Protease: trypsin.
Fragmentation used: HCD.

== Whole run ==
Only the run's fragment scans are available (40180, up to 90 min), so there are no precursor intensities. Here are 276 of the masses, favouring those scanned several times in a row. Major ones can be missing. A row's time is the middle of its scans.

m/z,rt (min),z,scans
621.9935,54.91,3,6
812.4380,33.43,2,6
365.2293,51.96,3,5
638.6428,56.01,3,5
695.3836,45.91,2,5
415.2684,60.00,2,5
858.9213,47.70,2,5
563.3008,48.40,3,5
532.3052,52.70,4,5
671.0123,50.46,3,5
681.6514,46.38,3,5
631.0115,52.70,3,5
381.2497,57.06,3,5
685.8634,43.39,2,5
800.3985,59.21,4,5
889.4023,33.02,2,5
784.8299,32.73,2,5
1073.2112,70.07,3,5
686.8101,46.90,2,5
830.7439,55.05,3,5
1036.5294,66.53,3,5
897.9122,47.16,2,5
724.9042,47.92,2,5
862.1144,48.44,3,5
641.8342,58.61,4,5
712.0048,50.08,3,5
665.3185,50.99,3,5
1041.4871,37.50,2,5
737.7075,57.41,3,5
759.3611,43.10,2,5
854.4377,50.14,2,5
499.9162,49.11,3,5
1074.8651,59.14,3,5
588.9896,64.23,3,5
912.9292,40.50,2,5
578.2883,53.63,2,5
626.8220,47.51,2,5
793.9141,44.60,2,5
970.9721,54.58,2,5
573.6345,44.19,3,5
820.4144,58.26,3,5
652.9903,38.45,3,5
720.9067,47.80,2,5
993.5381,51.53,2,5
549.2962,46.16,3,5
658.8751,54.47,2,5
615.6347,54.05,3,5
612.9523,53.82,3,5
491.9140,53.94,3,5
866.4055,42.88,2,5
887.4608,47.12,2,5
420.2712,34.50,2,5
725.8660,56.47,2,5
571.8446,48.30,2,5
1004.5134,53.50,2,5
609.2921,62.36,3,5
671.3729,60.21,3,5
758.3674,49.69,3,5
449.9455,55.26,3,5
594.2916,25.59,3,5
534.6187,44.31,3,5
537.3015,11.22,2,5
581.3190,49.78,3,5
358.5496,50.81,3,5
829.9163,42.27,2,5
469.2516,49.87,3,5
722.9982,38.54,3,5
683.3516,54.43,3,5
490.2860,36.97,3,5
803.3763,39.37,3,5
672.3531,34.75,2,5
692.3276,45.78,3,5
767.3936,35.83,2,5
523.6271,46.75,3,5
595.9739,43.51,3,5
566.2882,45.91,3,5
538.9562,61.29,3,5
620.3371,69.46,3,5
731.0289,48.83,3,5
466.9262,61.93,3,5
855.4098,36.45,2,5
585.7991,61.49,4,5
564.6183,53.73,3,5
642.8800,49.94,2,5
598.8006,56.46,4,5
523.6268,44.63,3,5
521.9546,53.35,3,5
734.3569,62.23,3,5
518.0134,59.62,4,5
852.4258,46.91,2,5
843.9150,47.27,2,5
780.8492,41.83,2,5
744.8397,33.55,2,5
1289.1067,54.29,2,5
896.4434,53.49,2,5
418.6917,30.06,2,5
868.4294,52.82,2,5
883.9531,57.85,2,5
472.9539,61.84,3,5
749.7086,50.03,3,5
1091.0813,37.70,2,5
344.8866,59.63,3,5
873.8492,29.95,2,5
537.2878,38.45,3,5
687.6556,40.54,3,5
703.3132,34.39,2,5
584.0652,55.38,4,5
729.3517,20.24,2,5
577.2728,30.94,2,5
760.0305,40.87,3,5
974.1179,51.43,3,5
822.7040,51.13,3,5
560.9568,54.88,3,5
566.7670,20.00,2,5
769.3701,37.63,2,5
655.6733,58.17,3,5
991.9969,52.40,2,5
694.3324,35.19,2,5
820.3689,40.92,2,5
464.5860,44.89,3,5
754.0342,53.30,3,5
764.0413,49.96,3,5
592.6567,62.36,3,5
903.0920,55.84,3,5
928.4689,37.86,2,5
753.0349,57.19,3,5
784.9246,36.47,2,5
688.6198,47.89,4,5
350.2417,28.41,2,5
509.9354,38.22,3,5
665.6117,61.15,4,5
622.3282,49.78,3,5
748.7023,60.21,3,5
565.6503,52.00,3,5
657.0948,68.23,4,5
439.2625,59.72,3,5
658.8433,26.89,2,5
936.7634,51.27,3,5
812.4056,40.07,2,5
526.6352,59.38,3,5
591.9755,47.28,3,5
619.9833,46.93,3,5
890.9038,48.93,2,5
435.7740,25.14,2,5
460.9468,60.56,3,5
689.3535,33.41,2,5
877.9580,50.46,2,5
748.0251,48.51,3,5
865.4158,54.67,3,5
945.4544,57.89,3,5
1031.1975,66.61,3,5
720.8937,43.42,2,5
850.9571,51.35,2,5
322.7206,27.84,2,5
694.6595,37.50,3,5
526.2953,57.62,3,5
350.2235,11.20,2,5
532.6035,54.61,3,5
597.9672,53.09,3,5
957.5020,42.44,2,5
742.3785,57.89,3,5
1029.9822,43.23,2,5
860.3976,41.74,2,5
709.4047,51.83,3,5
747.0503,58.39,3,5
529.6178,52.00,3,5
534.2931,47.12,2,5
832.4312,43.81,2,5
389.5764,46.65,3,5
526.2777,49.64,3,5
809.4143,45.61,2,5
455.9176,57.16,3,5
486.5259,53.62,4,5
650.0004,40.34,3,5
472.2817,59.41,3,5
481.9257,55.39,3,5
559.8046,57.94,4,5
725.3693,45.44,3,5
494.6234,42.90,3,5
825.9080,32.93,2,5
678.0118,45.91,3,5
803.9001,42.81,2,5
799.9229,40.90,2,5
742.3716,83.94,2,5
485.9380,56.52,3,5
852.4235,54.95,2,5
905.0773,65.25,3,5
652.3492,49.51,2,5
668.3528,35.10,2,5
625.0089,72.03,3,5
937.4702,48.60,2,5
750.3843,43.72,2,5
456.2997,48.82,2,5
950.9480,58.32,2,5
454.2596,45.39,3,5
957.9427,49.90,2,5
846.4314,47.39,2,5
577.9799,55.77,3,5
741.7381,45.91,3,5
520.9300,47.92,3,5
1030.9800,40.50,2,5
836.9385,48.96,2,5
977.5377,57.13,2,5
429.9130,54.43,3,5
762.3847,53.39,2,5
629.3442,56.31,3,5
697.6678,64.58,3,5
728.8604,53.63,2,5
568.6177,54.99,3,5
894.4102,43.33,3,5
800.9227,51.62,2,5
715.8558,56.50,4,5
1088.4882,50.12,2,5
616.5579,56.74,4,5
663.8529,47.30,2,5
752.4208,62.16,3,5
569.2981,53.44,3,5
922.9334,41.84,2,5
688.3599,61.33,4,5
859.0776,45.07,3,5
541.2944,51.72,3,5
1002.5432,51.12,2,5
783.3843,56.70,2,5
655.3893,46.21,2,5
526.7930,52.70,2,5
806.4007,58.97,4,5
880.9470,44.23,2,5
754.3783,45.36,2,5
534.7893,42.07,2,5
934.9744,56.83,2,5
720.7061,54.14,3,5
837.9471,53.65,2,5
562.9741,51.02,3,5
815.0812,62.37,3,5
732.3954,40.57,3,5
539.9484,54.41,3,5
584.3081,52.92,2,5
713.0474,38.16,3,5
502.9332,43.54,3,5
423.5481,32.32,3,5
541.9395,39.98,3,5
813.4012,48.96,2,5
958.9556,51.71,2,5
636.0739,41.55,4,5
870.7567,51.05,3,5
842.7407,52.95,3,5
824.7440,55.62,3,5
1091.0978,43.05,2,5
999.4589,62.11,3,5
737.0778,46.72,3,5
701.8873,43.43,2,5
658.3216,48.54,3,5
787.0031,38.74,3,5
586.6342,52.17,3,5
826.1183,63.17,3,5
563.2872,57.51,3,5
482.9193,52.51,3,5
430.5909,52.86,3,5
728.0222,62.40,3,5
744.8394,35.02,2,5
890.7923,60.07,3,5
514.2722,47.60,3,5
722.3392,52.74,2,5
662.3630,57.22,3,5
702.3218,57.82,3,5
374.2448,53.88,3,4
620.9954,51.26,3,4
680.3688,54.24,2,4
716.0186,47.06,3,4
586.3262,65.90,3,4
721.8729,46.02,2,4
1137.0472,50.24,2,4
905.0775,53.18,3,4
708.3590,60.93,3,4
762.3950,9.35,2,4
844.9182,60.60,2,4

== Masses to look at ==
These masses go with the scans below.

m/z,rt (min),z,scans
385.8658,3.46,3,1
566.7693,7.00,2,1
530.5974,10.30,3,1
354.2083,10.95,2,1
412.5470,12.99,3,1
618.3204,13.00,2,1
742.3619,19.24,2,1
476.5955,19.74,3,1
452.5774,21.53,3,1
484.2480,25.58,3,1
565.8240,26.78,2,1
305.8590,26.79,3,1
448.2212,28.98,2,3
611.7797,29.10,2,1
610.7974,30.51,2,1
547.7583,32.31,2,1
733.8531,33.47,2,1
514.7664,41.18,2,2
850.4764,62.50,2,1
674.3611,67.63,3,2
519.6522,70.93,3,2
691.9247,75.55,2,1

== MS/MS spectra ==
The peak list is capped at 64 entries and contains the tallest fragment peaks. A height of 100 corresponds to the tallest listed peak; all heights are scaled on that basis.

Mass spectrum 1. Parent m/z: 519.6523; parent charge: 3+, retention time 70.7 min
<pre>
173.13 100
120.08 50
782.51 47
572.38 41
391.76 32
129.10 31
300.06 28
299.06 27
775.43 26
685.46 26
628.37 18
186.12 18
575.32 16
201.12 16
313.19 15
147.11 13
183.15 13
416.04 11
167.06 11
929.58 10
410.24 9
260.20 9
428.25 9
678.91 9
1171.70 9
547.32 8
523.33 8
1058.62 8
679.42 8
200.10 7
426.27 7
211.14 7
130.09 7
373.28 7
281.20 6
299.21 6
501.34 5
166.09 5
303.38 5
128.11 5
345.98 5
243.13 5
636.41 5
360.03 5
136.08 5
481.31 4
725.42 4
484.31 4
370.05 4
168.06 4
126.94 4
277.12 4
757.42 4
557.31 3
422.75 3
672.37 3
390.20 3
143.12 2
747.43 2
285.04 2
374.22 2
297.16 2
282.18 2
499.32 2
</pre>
Fragment matches: 147.11: y1 | 260.20: y2 | 373.28: y3 | 501.34: y4 | 572.38: y5 | 685.46: y6 | 782.51: y7 | 391.76: y7^2+ | 929.58: y8 | 1058.62: y9 | 1171.70: y10 | 678.91: y12^2+ | 201.12: b2 | 499.32: b5 | 628.37: b6 | 775.43: b7 | 129.10: y1-18 | 130.09: y1-17 | 484.31: y4-17 | 481.31: b5-18 | 757.42: b7-18 | 173.13: a2 | 183.15: internal PL-28 | 186.12: internal GK | 200.10: internal AQ | 211.14: internal PL | 243.13: internal LE | 277.12: internal EF | 282.18: internal PLA | 299.21: internal IGK | 313.19: internal LAQ | 390.20: internal LEF | 410.24: internal PLAQ | 426.27: internal LAQL | 428.25: internal GKLE | 523.33: internal PLAQL | 636.41: internal PLAQLL | 120.08: imm(F)
Candidate: SIGKLEFPLAQLLK - 0.99

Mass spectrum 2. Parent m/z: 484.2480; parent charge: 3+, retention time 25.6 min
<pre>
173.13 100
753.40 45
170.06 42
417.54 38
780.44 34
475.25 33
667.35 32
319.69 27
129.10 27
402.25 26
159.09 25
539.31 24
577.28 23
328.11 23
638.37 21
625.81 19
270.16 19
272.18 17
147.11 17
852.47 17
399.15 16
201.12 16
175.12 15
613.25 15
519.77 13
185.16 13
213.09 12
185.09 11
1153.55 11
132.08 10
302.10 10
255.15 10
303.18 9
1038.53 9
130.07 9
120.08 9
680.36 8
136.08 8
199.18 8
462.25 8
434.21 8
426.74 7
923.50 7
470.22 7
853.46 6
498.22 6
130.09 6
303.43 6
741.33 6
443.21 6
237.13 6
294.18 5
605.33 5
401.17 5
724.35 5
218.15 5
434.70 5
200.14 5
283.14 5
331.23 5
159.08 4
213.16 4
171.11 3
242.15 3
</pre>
Fragment matches: 175.12: y1 | 303.18: y2 | 402.25: y3 | 539.31: y4 | 270.16: y4^2+ | 638.37: y5 | 319.69: y5^2+ | 753.40: y6 | 852.47: y7 | 426.74: y7^2+ | 923.50: y8 | 462.25: y8^2+ | 1038.53: y9 | 519.77: y9^2+ | 1153.55: y10 | 577.28: y10^2+ | 625.81: y11^2+ | 417.54: y11^3+ | 201.12: b2 | 173.13: a2 | 171.11: internal AV | 185.09: internal PD-28 | 213.09: internal PD | 237.13: internal VH | 302.10: internal DDA | 328.11: internal PDD | 399.15: internal PDDA | 401.17: internal DDAV | 498.22: internal PDDAV | 613.25: internal PDDAVD
Candidate: SLPDDAVDVHVQR - 0.99

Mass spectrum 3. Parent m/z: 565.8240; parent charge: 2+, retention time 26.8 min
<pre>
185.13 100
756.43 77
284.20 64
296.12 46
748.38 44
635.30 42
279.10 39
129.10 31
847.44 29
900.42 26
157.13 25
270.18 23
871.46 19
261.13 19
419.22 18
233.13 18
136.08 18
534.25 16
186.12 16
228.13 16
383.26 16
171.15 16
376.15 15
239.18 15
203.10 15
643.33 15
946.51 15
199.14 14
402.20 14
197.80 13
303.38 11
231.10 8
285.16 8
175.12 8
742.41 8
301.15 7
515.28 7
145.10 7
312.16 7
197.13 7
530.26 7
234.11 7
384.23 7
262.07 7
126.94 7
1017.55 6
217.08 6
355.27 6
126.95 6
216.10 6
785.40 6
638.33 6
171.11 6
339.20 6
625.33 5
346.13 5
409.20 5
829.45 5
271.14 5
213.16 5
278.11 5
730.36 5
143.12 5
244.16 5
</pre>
Fragment matches: 234.11: y2 | 419.22: y4 | 534.25: y5 | 635.30: y6 | 748.38: y7 | 946.51: y9 | 1017.55: y10 | 185.13: b2 | 284.20: b3 | 383.26: b4 | 216.10: y2-18 | 217.08: y2-17 | 402.20: y4-17 | 157.13: a2 | 355.27: a4 | 270.18: internal AVV | 301.15: internal DGK
Candidate: IAVVLTDGKQS - 0.99

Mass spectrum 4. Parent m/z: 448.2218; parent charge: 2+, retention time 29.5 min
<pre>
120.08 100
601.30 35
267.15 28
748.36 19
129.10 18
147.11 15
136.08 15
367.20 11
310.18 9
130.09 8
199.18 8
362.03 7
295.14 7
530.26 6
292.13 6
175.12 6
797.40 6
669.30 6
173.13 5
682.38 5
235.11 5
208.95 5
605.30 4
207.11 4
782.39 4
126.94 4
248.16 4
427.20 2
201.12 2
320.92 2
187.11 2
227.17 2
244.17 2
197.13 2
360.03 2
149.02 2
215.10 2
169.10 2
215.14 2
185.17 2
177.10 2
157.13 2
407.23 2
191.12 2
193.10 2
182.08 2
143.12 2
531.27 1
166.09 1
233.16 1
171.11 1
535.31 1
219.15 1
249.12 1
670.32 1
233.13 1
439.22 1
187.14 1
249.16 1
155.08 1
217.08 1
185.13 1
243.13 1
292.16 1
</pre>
Fragment matches: 147.11: y1 | 310.18: y2 | 367.20: y3 | 530.26: y4 | 601.30: y5 | 748.36: y6 | 295.14: b2 | 129.10: y1-18 | 130.09: y1-17 | 292.16: y2-18 | 267.15: a2 | 207.11: internal AY-28 | 235.11: internal AY | 292.13: internal AYG | 120.08: imm(F) | 136.08: imm(Y)
Candidate: FFAYGYK - 0.99

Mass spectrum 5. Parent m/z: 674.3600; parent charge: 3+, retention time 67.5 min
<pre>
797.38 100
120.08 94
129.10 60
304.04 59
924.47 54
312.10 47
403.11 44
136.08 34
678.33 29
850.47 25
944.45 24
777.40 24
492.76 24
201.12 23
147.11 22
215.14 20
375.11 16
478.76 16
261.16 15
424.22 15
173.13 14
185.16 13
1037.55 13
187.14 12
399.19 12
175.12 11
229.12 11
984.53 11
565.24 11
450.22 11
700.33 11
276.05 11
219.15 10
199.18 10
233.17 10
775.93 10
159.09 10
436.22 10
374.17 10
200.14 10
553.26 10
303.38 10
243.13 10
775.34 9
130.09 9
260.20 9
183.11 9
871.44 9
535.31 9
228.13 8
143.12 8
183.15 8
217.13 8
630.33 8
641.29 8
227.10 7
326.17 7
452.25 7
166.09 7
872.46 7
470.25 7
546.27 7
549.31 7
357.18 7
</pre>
Fragment matches: 147.11: y1 | 450.22: y4 | 565.24: y5 | 678.33: y6 | 777.40: y7 | 924.47: y8 | 1037.55: y9 | 546.27: b4 | 871.44: b7 | 436.22: b7^2+ | 492.76: b8^2+ | 549.31: b9^2+ | 129.10: y1-18 | 130.09: y1-17 | 326.17: internal PLD | 120.08: imm(F)
Candidate: KC[Carbamidomethyl]EKPLDIIFVLDSSEK - 0.99

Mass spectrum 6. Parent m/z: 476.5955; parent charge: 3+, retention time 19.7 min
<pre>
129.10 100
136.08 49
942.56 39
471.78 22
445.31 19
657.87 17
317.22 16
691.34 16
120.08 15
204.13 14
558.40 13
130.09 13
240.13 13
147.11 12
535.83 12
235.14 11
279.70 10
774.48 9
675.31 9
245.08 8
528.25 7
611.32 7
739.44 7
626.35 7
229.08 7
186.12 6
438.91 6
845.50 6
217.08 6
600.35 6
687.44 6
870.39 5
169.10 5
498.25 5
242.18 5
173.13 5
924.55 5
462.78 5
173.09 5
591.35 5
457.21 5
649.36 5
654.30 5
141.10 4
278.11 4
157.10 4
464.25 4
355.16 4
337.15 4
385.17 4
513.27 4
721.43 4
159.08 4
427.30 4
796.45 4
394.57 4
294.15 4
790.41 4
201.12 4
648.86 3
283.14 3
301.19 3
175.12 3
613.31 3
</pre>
Fragment matches: 147.11: y1 | 204.13: y2 | 317.22: y3 | 445.31: y4 | 558.40: y5 | 279.70: y5^2+ | 687.44: y6 | 845.50: y8 | 942.56: y9 | 471.78: y9^2+ | 535.83: y10^2+ | 600.35: y11^2+ | 657.87: y12^2+ | 438.91: y12^3+ | 229.08: b2 | 654.30: b6 | 870.39: b8 | 129.10: y1-18 | 130.09: y1-17 | 186.12: y2-18 | 427.30: y4-18 | 924.55: y9-18 | 462.78: y9-18^2+ | 591.35: y11-18^2+ | 648.86: y12-18^2+ | 141.10: internal PA-28 | 159.08: internal AS | 169.10: internal PA | 217.08: internal SE | 242.18: internal IK | 245.08: internal DE | 385.17: internal PASE | 498.25: internal PASEI | 626.35: internal PASEIK | 649.36: y12-18^2+ iso1
Candidate: [Acetyl]-ADEKPASEIKIGK - 0.99

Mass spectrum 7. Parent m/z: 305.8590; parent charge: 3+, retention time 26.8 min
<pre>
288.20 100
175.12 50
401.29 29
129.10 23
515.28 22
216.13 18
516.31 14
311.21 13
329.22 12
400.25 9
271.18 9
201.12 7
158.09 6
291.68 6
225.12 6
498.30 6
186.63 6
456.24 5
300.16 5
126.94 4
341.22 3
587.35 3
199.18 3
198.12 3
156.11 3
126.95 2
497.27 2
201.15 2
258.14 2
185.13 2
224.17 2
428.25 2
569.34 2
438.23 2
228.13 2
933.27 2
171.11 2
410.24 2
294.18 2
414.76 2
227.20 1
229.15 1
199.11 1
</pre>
Fragment matches: 175.12: y1 | 288.20: y2 | 401.29: y3 | 201.15: y3^2+ | 516.31: y4 | 587.35: y5 | 294.18: y5^2+ | 216.13: b2 | 329.22: b3 | 400.25: b4 | 515.28: b5 | 258.14: b5^2+ | 158.09: y1-17 | 271.18: y2-17 | 498.30: y4-18 | 569.34: y5-18 | 198.12: b2-18 | 199.11: b2-17 | 311.21: b3-18 | 497.27: b5-18 | 185.13: internal LA | 300.16: internal LAD | 428.25: internal KLAD
Candidate: SKLADLLR - 0.99

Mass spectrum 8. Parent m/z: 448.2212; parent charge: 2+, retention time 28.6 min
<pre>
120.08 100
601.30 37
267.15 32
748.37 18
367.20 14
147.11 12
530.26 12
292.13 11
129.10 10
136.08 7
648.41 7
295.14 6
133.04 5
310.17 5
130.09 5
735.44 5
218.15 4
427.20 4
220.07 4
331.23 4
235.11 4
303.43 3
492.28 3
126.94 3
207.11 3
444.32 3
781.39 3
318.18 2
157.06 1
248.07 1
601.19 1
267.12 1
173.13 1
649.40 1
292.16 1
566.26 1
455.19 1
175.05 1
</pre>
The same precursor as scan 4. The peaks in common include scan 4's b2, y1, y2, y3, y4, y5 and y6.
Fragment matches: 147.11: y1 | 310.17: y2 | 367.20: y3 | 530.26: y4 | 601.30: y5 | 748.37: y6 | 295.14: b2 | 129.10: y1-18 | 130.09: y1-17 | 267.15: a2 | 207.11: internal AY-28 | 235.11: internal AY | 292.13: internal AYG | 455.19: internal AYGY | 120.08: imm(F) | 136.08: imm(Y)
Candidate: FFAYGYK - 0.99

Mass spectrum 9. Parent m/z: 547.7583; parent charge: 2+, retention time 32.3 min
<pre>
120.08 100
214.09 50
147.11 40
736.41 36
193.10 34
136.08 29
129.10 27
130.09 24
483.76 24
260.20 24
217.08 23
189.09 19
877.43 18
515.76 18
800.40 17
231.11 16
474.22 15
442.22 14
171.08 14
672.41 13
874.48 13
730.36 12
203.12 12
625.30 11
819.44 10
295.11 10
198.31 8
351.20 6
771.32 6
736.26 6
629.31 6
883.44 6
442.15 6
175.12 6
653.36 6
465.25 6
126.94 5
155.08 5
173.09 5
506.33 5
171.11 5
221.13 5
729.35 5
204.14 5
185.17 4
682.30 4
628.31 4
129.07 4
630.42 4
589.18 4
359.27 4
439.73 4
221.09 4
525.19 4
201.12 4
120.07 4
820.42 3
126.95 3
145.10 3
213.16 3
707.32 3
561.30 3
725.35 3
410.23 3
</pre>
Fragment matches: 147.11: y1 | 260.20: y2 | 359.27: y3 | 506.33: y4 | 800.40: y6 | 474.22: y7^2+ | 295.11: b2 | 589.18: b4 | 129.10: y1-18 | 130.09: y1-17 | 883.44: y7-64 | 442.22: y7-64^2+ | 231.11: b2-64 | 525.19: b4-64 | 771.32: b6-64 | 515.76: prec-64^2+ | 120.08: imm(F)
Candidate: FM[Oxidation]M[Dioxidation]MFVLK - 0.70; or FM[Oxidation]MM[Dioxidation]FVLK - 0.20
The site of the modification is ambiguous.

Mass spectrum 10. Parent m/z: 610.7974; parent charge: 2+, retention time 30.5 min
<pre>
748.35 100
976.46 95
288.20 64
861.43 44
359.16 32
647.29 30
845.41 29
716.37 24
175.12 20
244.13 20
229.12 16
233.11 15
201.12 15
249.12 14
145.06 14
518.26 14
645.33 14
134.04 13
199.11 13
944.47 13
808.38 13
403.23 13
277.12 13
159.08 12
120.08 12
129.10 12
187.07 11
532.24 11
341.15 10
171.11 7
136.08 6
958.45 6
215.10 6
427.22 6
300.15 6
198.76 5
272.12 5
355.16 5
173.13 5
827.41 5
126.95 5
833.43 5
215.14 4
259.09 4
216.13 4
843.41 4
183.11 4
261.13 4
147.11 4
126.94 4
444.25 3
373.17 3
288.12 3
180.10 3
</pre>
Fragment matches: 175.12: y1 | 532.24: y4 | 645.33: y5 | 716.37: y6 | 845.41: y7 | 944.47: y8 | 277.12: b2 | 249.12: a2 | 120.08: imm(F)
Candidate: EFVEALENNR - 0.90
Probably co-isolated: SGVDLTEDDLR (2+), giving 145.06: b2 | 244.13: b3 | 288.20: y2 | 359.16: b4 | 403.23: y3 | 518.26: y4 | 647.29: y5 | 748.35: y6 | 861.43: y7 | 976.46: y8

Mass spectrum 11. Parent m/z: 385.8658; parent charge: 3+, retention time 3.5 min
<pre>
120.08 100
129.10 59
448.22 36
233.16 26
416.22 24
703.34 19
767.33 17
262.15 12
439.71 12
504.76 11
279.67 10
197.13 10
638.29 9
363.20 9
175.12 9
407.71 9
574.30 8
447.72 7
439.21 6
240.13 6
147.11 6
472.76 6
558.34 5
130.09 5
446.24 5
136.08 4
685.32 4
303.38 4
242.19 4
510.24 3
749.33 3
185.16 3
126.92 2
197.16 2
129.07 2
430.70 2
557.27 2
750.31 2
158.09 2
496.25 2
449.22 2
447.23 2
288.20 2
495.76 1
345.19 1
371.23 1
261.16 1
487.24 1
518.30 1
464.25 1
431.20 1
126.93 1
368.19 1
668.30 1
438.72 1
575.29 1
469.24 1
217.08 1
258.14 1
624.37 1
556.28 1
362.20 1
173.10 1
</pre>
Fragment matches: 175.12: y1 | 262.15: y2 | 363.20: y3 | 510.24: y4 | 638.29: y5 | 767.33: y6 | 448.22: y7^2+ | 504.76: y8^2+ | 261.16: b2 | 518.30: b4 | 447.72: b7^2+ | 158.09: y1-17 | 345.19: y3-18 | 173.10: y3-18^2+ | 446.24: y4-64 | 574.30: y5-64 | 703.34: y6-64 | 749.33: y6-18 | 750.31: y6-17 | 416.22: y7-64^2+ | 439.71: y7-17^2+ | 472.76: y8-64^2+ | 495.76: y8-18^2+ | 496.25: y8-17^2+ | 438.72: b7-18^2+ | 439.21: b7-17^2+ | 233.16: a2 | 240.13: internal KE-18 | 242.19: internal IK | 258.14: internal KE | 371.23: internal IKE | 120.08: imm(F)
Candidate: FIKEQM[Oxidation]TSR - 0.99

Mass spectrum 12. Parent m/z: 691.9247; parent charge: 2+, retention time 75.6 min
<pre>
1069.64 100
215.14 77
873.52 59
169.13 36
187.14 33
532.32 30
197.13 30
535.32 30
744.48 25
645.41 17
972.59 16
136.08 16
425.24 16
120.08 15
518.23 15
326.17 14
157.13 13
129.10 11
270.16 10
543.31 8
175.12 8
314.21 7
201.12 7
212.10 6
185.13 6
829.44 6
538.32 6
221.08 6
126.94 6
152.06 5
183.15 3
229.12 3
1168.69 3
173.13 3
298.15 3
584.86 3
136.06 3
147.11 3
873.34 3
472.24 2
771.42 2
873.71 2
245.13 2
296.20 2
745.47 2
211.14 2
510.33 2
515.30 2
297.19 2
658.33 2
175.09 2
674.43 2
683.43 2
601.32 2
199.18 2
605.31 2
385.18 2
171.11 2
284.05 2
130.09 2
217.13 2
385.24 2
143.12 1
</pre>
Fragment matches: 175.12: y1 | 532.32: y4 | 645.41: y5 | 744.48: y6 | 873.52: y7 | 972.59: y8 | 1069.64: y9 | 535.32: y9^2+ | 584.86: y10^2+ | 215.14: b2 | 314.21: b3 | 510.33: b5 | 515.30: y4-17 | 197.13: b2-18 | 296.20: b3-18 | 187.14: a2 | 183.15: internal IP-28 | 201.12: internal VE-28 | 211.14: internal IP | 229.12: internal VE | 326.17: internal PVE | 425.24: internal VPVE | 538.32: internal PVEVI | 120.08: imm(F)
Candidate: TLVPVEVIPLFR - 0.99

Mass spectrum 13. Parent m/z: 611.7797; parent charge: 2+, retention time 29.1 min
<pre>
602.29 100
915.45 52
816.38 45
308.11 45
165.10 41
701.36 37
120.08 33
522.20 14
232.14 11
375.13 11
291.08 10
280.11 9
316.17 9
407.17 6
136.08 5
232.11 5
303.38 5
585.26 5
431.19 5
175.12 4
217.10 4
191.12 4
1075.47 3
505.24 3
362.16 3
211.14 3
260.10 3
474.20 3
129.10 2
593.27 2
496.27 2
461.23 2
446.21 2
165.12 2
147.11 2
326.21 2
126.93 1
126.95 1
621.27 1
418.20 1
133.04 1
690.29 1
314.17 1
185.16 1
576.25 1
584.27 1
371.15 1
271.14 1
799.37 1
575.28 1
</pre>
Fragment matches: 175.12: y1 | 232.14: y2 | 418.20: y4 | 505.24: y5 | 602.29: y6 | 701.36: y7 | 816.38: y8 | 915.45: y9 | 1075.47: y10 | 308.11: b2 | 407.17: b3 | 522.20: b4 | 621.27: b5 | 584.27: y6-18 | 585.26: y6-17 | 280.11: a2 | 593.27: a5 | 232.11: internal C[Carbamidomethyl]V-28 | 260.10: internal C[Carbamidomethyl]V | 314.17: internal VDV | 371.15: internal PSGE | 375.13: internal C[Carbamidomethyl]VD | 474.20: internal C[Carbamidomethyl]VDV | 120.08: imm(F) | 133.04: imm(C(cam))
Candidate: FC[Carbamidomethyl]VDVPSGEGR - 0.99

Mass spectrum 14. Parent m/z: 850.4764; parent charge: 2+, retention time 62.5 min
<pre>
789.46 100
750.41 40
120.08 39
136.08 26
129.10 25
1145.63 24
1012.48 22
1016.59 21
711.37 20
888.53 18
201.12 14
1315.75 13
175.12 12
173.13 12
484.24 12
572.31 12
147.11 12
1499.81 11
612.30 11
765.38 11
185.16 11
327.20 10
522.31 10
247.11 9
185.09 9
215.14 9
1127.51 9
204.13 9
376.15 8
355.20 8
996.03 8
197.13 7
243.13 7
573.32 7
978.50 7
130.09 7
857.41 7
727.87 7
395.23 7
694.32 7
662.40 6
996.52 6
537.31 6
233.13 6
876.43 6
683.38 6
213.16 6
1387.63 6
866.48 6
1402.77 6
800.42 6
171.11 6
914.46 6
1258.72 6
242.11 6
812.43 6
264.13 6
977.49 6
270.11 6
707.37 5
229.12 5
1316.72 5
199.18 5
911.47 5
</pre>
Fragment matches: 175.12: y1 | 522.31: y4 | 789.46: y7 | 888.53: y8 | 1016.59: y9 | 1145.63: y10 | 573.32: y10^2+ | 1258.72: y11 | 1315.75: y12 | 1402.77: y13 | 1499.81: y14 | 750.41: y14^2+ | 201.12: b2 | 812.43: b8 | 911.47: b9 | 537.31: b6-18 | 173.13: a2 | 171.11: internal GL | 185.09: internal PS | 197.13: internal VP | 215.14: internal LE-28 | 242.11: internal PSG | 243.13: internal LE | 355.20: internal PSGL | 484.24: internal PSGLE | 612.30: internal PSGLEQ | 120.08: imm(F)
Candidate: VTPSGLEQVPGIFISR - 0.99

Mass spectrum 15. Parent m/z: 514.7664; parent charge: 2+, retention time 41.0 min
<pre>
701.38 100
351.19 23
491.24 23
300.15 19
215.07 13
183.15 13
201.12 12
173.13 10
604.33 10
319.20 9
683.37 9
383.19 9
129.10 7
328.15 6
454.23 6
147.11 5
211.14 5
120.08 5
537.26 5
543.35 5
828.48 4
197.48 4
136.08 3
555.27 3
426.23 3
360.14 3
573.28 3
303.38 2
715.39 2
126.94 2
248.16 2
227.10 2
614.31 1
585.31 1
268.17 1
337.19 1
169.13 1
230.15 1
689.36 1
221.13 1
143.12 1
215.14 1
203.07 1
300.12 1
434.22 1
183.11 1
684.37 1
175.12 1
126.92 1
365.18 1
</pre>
Fragment matches: 147.11: y1 | 248.16: y2 | 319.20: y3 | 491.24: y5 | 604.33: y6 | 701.38: y7 | 351.19: y7^2+ | 215.07: b2 | 328.15: b3 | 129.10: y1-18 | 230.15: y2-18 | 683.37: y7-18 | 300.15: a3 | 183.15: internal IP-28 | 211.14: internal IP | 268.17: internal PIG | 383.19: internal PIGD | 454.23: internal PIGDA | 555.27: internal PIGDAT
Candidate: [Acetyl]-GDIPIGDATK - 0.99

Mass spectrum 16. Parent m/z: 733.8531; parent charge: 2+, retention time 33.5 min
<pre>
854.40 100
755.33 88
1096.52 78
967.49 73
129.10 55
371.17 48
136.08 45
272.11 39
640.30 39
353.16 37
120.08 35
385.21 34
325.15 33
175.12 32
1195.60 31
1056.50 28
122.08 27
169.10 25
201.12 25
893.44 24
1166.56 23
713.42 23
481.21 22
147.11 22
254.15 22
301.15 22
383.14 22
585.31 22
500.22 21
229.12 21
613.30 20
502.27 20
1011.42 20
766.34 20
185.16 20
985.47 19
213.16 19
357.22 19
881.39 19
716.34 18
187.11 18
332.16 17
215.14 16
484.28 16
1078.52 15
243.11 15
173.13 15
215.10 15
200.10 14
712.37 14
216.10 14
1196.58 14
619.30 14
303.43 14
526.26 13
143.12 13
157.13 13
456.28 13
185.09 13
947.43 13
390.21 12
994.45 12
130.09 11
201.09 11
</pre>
Fragment matches: 175.12: y1 | 526.26: y4 | 640.30: y5 | 755.33: y6 | 854.40: y7 | 967.49: y8 | 1096.52: y9 | 1195.60: y10 | 272.11: b2 | 371.17: b3 | 500.22: b4 | 613.30: b5 | 712.37: b6 | 1078.52: y9-18 | 353.16: b3-18 | 585.31: a5 | 185.16: internal LV-28 | 187.11: internal VD-28 | 201.12: internal VE-28 | 213.16: internal LV | 215.10: internal VD | 229.12: internal VE | 136.08: imm(Y)
Candidate: C[Pyro-carbamidomethyl]KVELVDNSYTR - 0.75

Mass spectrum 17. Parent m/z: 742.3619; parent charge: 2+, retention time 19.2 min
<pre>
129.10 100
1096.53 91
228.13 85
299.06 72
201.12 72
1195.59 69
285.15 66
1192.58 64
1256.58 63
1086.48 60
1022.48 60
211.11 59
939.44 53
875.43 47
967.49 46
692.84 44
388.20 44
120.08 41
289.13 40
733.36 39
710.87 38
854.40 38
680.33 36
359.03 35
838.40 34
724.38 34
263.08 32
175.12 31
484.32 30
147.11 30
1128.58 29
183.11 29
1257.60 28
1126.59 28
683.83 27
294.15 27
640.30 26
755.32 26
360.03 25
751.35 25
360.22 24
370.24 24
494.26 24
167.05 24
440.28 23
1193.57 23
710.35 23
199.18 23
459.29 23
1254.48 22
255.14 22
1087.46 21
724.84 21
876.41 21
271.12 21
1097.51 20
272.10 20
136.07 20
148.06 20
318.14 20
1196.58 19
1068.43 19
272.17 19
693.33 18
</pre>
Fragment matches: 175.12: y1 | 640.30: y5 | 755.32: y6 | 854.40: y7 | 967.49: y8 | 1096.53: y9 | 1195.59: y10 | 289.13: b2 | 388.20: b3 | 271.12: b2-18 | 272.10: b2-17 | 733.36: prec-18^2+ | 136.07: imm(Y)
Candidate: C[Carbamidomethyl]KVELVDNSYTR - 0.95

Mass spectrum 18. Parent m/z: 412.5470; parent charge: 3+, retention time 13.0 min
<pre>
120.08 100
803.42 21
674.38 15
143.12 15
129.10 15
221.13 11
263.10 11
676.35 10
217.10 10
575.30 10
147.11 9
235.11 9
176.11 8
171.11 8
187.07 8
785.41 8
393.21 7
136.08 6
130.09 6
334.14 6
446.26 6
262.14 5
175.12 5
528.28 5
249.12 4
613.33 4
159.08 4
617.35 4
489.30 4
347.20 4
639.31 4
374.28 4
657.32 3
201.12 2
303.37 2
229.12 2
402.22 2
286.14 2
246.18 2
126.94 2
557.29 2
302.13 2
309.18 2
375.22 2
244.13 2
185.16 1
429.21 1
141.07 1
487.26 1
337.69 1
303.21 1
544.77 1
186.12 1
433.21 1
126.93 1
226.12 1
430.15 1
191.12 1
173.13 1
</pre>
Fragment matches: 147.11: y1 | 246.18: y2 | 374.28: y3 | 489.30: y4 | 617.35: y6 | 309.18: y6^2+ | 674.38: y7 | 337.69: y7^2+ | 803.42: y8 | 402.22: y8^2+ | 487.26: y10^2+ | 263.10: b2 | 334.14: b3 | 433.21: b4 | 129.10: y1-18 | 130.09: y1-17 | 785.41: y8-18 | 393.21: y8-18^2+ | 235.11: a2 | 143.12: internal AV-28 | 159.08: internal DA-28 | 171.11: internal AV | 187.07: internal DA | 201.12: internal VE-28 | 229.12: internal VE | 244.13: internal DK | 286.14: internal DAV | 120.08: imm(F)
Candidate: FDAVEGGADKVK - 0.99

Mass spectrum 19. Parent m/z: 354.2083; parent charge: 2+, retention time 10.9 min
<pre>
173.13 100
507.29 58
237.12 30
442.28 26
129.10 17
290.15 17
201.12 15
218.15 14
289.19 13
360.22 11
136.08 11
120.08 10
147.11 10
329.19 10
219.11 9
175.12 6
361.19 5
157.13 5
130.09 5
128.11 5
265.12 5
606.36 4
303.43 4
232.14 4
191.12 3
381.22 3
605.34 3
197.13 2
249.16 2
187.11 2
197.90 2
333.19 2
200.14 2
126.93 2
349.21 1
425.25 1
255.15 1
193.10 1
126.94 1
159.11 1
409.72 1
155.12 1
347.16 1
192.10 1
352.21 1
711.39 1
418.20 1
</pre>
Fragment matches: 147.11: y1 | 218.15: y2 | 289.19: y3 | 360.22: y4 | 507.29: y5 | 606.36: y6 | 201.12: b2 | 129.10: y1-18 | 130.09: y1-17 | 200.14: y2-18 | 173.13: a2 | 191.12: internal FA-28 | 219.11: internal FA | 290.15: internal FAA | 361.19: internal FAAA | 120.08: imm(F)
Candidate: TVFAAAK - 0.99

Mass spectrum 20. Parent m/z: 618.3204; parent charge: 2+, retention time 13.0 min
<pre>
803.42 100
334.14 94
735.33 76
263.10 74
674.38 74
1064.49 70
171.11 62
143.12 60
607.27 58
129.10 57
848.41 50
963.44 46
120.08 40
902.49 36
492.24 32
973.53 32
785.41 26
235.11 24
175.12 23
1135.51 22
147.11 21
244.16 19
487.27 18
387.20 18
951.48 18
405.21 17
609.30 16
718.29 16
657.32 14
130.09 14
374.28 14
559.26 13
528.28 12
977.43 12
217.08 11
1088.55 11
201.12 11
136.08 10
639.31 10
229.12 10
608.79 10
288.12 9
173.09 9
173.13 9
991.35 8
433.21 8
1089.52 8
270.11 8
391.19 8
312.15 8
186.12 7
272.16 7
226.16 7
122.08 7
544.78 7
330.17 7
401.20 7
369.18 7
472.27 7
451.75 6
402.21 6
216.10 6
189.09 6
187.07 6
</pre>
The same neutral mass as scan 18, in a different charge state and at about the same time. Shared peaks include that scan's b3, b4, y1, y3, y7, y8, y8^2+ and y10^2+.
Fragment matches: 147.11: y1 | 374.28: y3 | 674.38: y7 | 803.42: y8 | 402.21: y8^2+ | 902.49: y9 | 451.75: y9^2+ | 973.53: y10 | 487.27: y10^2+ | 1088.55: y11 | 544.78: y11^2+ | 263.10: b2 | 334.14: b3 | 433.21: b4 | 1089.52: b11 | 129.10: y1-18 | 130.09: y1-17 | 472.27: y4-17 | 785.41: y8-18 | 235.11: a2 | 405.21: a4 | 187.07: internal DA | 201.12: internal VE-28 | 229.12: internal VE | 120.08: imm(F)
Candidate: FDAVEGGADKVK - 0.90
Probably co-isolated: VATDLQDTSER (2+), giving 171.11: b2 | 175.12: y1 | 272.16: b3 | 391.19: y3 | 492.24: y4 | 607.27: y5 | 735.33: y6 | 848.41: y7 | 963.44: y8 | 1064.49: y9 | 1135.51: y10

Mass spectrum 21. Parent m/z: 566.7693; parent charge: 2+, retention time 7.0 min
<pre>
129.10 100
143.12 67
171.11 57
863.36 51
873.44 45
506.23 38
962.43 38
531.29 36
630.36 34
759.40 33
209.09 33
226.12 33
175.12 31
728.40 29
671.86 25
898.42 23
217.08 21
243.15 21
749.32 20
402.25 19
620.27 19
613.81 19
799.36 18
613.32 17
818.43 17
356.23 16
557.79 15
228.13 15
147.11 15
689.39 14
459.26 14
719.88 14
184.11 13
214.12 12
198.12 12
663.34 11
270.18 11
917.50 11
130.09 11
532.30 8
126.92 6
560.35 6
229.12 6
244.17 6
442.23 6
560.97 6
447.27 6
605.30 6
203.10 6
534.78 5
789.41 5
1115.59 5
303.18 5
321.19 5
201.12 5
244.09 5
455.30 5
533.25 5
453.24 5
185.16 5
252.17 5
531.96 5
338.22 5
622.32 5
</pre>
Fragment matches: 147.11: y1 | 506.23: y4 | 620.27: y5 | 749.32: y6 | 863.36: y7 | 962.43: y8 | 171.11: b2 | 270.18: b3 | 129.10: y1-18 | 130.09: y1-17 | 442.23: y4-64 | 799.36: y7-64 | 898.42: y8-64 | 252.17: b3-18 | 143.12: a2
Candidate: AVVNENPM[Oxidation]DK - 0.99

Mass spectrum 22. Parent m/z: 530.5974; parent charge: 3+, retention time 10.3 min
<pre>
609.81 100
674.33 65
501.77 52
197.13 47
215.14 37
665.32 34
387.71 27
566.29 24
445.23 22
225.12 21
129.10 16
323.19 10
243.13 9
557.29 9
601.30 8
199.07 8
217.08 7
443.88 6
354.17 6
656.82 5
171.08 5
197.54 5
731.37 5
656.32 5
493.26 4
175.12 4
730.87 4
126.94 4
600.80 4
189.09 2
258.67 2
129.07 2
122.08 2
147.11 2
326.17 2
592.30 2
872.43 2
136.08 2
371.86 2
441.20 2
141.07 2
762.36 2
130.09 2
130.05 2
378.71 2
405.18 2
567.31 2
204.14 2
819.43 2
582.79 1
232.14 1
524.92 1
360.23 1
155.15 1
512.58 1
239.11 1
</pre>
Fragment matches: 175.12: y1 | 232.14: y2 | 360.23: y3 | 258.67: y4^2+ | 323.19: y5^2+ | 387.71: y6^2+ | 445.23: y7^2+ | 501.77: y8^2+ | 566.29: y9^2+ | 609.81: y10^2+ | 674.33: y11^2+ | 730.87: y12^2+ | 243.13: b2 | 378.71: y6-18^2+ | 493.26: y8-17^2+ | 557.29: y9-18^2+ | 600.80: y10-18^2+ | 601.30: y10-17^2+ | 665.32: y11-18^2+ | 225.12: b2-18 | 354.17: b3-18 | 441.20: b4-18 | 215.14: a2 | 524.92: prec-17^3+ | 189.09: internal ES-28 | 199.07: internal ES-18 | 217.08: internal ES | 731.37: y12^2+ iso1
Candidate: ELESELDEERKGR - 0.99

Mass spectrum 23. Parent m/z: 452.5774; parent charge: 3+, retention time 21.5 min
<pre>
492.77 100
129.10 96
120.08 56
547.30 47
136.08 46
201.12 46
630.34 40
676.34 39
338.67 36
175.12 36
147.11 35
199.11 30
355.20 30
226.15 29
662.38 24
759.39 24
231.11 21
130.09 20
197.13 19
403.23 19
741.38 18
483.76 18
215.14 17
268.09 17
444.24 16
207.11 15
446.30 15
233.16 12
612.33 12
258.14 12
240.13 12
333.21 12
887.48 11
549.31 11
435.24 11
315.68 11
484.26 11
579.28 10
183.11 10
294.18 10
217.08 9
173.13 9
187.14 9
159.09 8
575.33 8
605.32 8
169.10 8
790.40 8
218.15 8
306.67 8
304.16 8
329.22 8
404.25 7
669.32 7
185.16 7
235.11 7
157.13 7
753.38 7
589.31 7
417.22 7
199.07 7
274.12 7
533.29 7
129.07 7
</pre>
Fragment matches: 147.11: y1 | 404.25: y3 | 533.29: y4 | 630.34: y5 | 315.68: y5^2+ | 759.39: y6 | 887.48: y7 | 444.24: y7^2+ | 492.77: y8^2+ | 549.31: y9^2+ | 129.10: y1-18 | 130.09: y1-17 | 258.14: y2-18 | 612.33: y5-18 | 306.67: y5-18^2+ | 741.38: y6-18 | 435.24: y7-18^2+ | 483.76: y8-18^2+ | 484.26: y8-17^2+ | 231.11: a2 | 355.20: internal PKE | 120.08: imm(F)
Candidate: [Gln->pyro-Glu]-QFLPKEPEKEK - 0.99

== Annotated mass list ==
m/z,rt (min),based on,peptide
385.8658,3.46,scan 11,FIKEQM[Oxidation]TSR
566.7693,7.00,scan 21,AVVNENPM[Oxidation]DK
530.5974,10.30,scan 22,ELESELDEERKGR
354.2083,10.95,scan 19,TVFAAAK
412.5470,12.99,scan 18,FDAVEGGADKVK
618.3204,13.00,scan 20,FDAVEGGADKVK
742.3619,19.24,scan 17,C[Carbamidomethyl]KVELVDNSYTR
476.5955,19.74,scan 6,[Acetyl]-ADEKPASEIKIGK
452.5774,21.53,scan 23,[Gln->pyro-Glu]-QFLPKEPEKEK
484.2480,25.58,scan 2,SLPDDAVDVHVQR
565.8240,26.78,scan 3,IAVVLTDGKQS
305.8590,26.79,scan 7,SKLADLLR
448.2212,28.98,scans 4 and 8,FFAYGYK
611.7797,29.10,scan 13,FC[Carbamidomethyl]VDVPSGEGR
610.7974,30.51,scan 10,EFVEALENNR
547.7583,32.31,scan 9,FM[Oxidation]M[Dioxidation]MFVLK (site uncertain)
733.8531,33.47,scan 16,C[Pyro-carbamidomethyl]KVELVDNSYTR (uncertain)
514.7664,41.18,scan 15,[Acetyl]-GDIPIGDATK
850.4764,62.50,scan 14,VTPSGLEQVPGIFISR
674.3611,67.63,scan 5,KC[Carbamidomethyl]EKPLDIIFVLDSSEK
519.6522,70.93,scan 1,SIGKLEFPLAQLLK
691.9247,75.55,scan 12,TLVPVEVIPLFR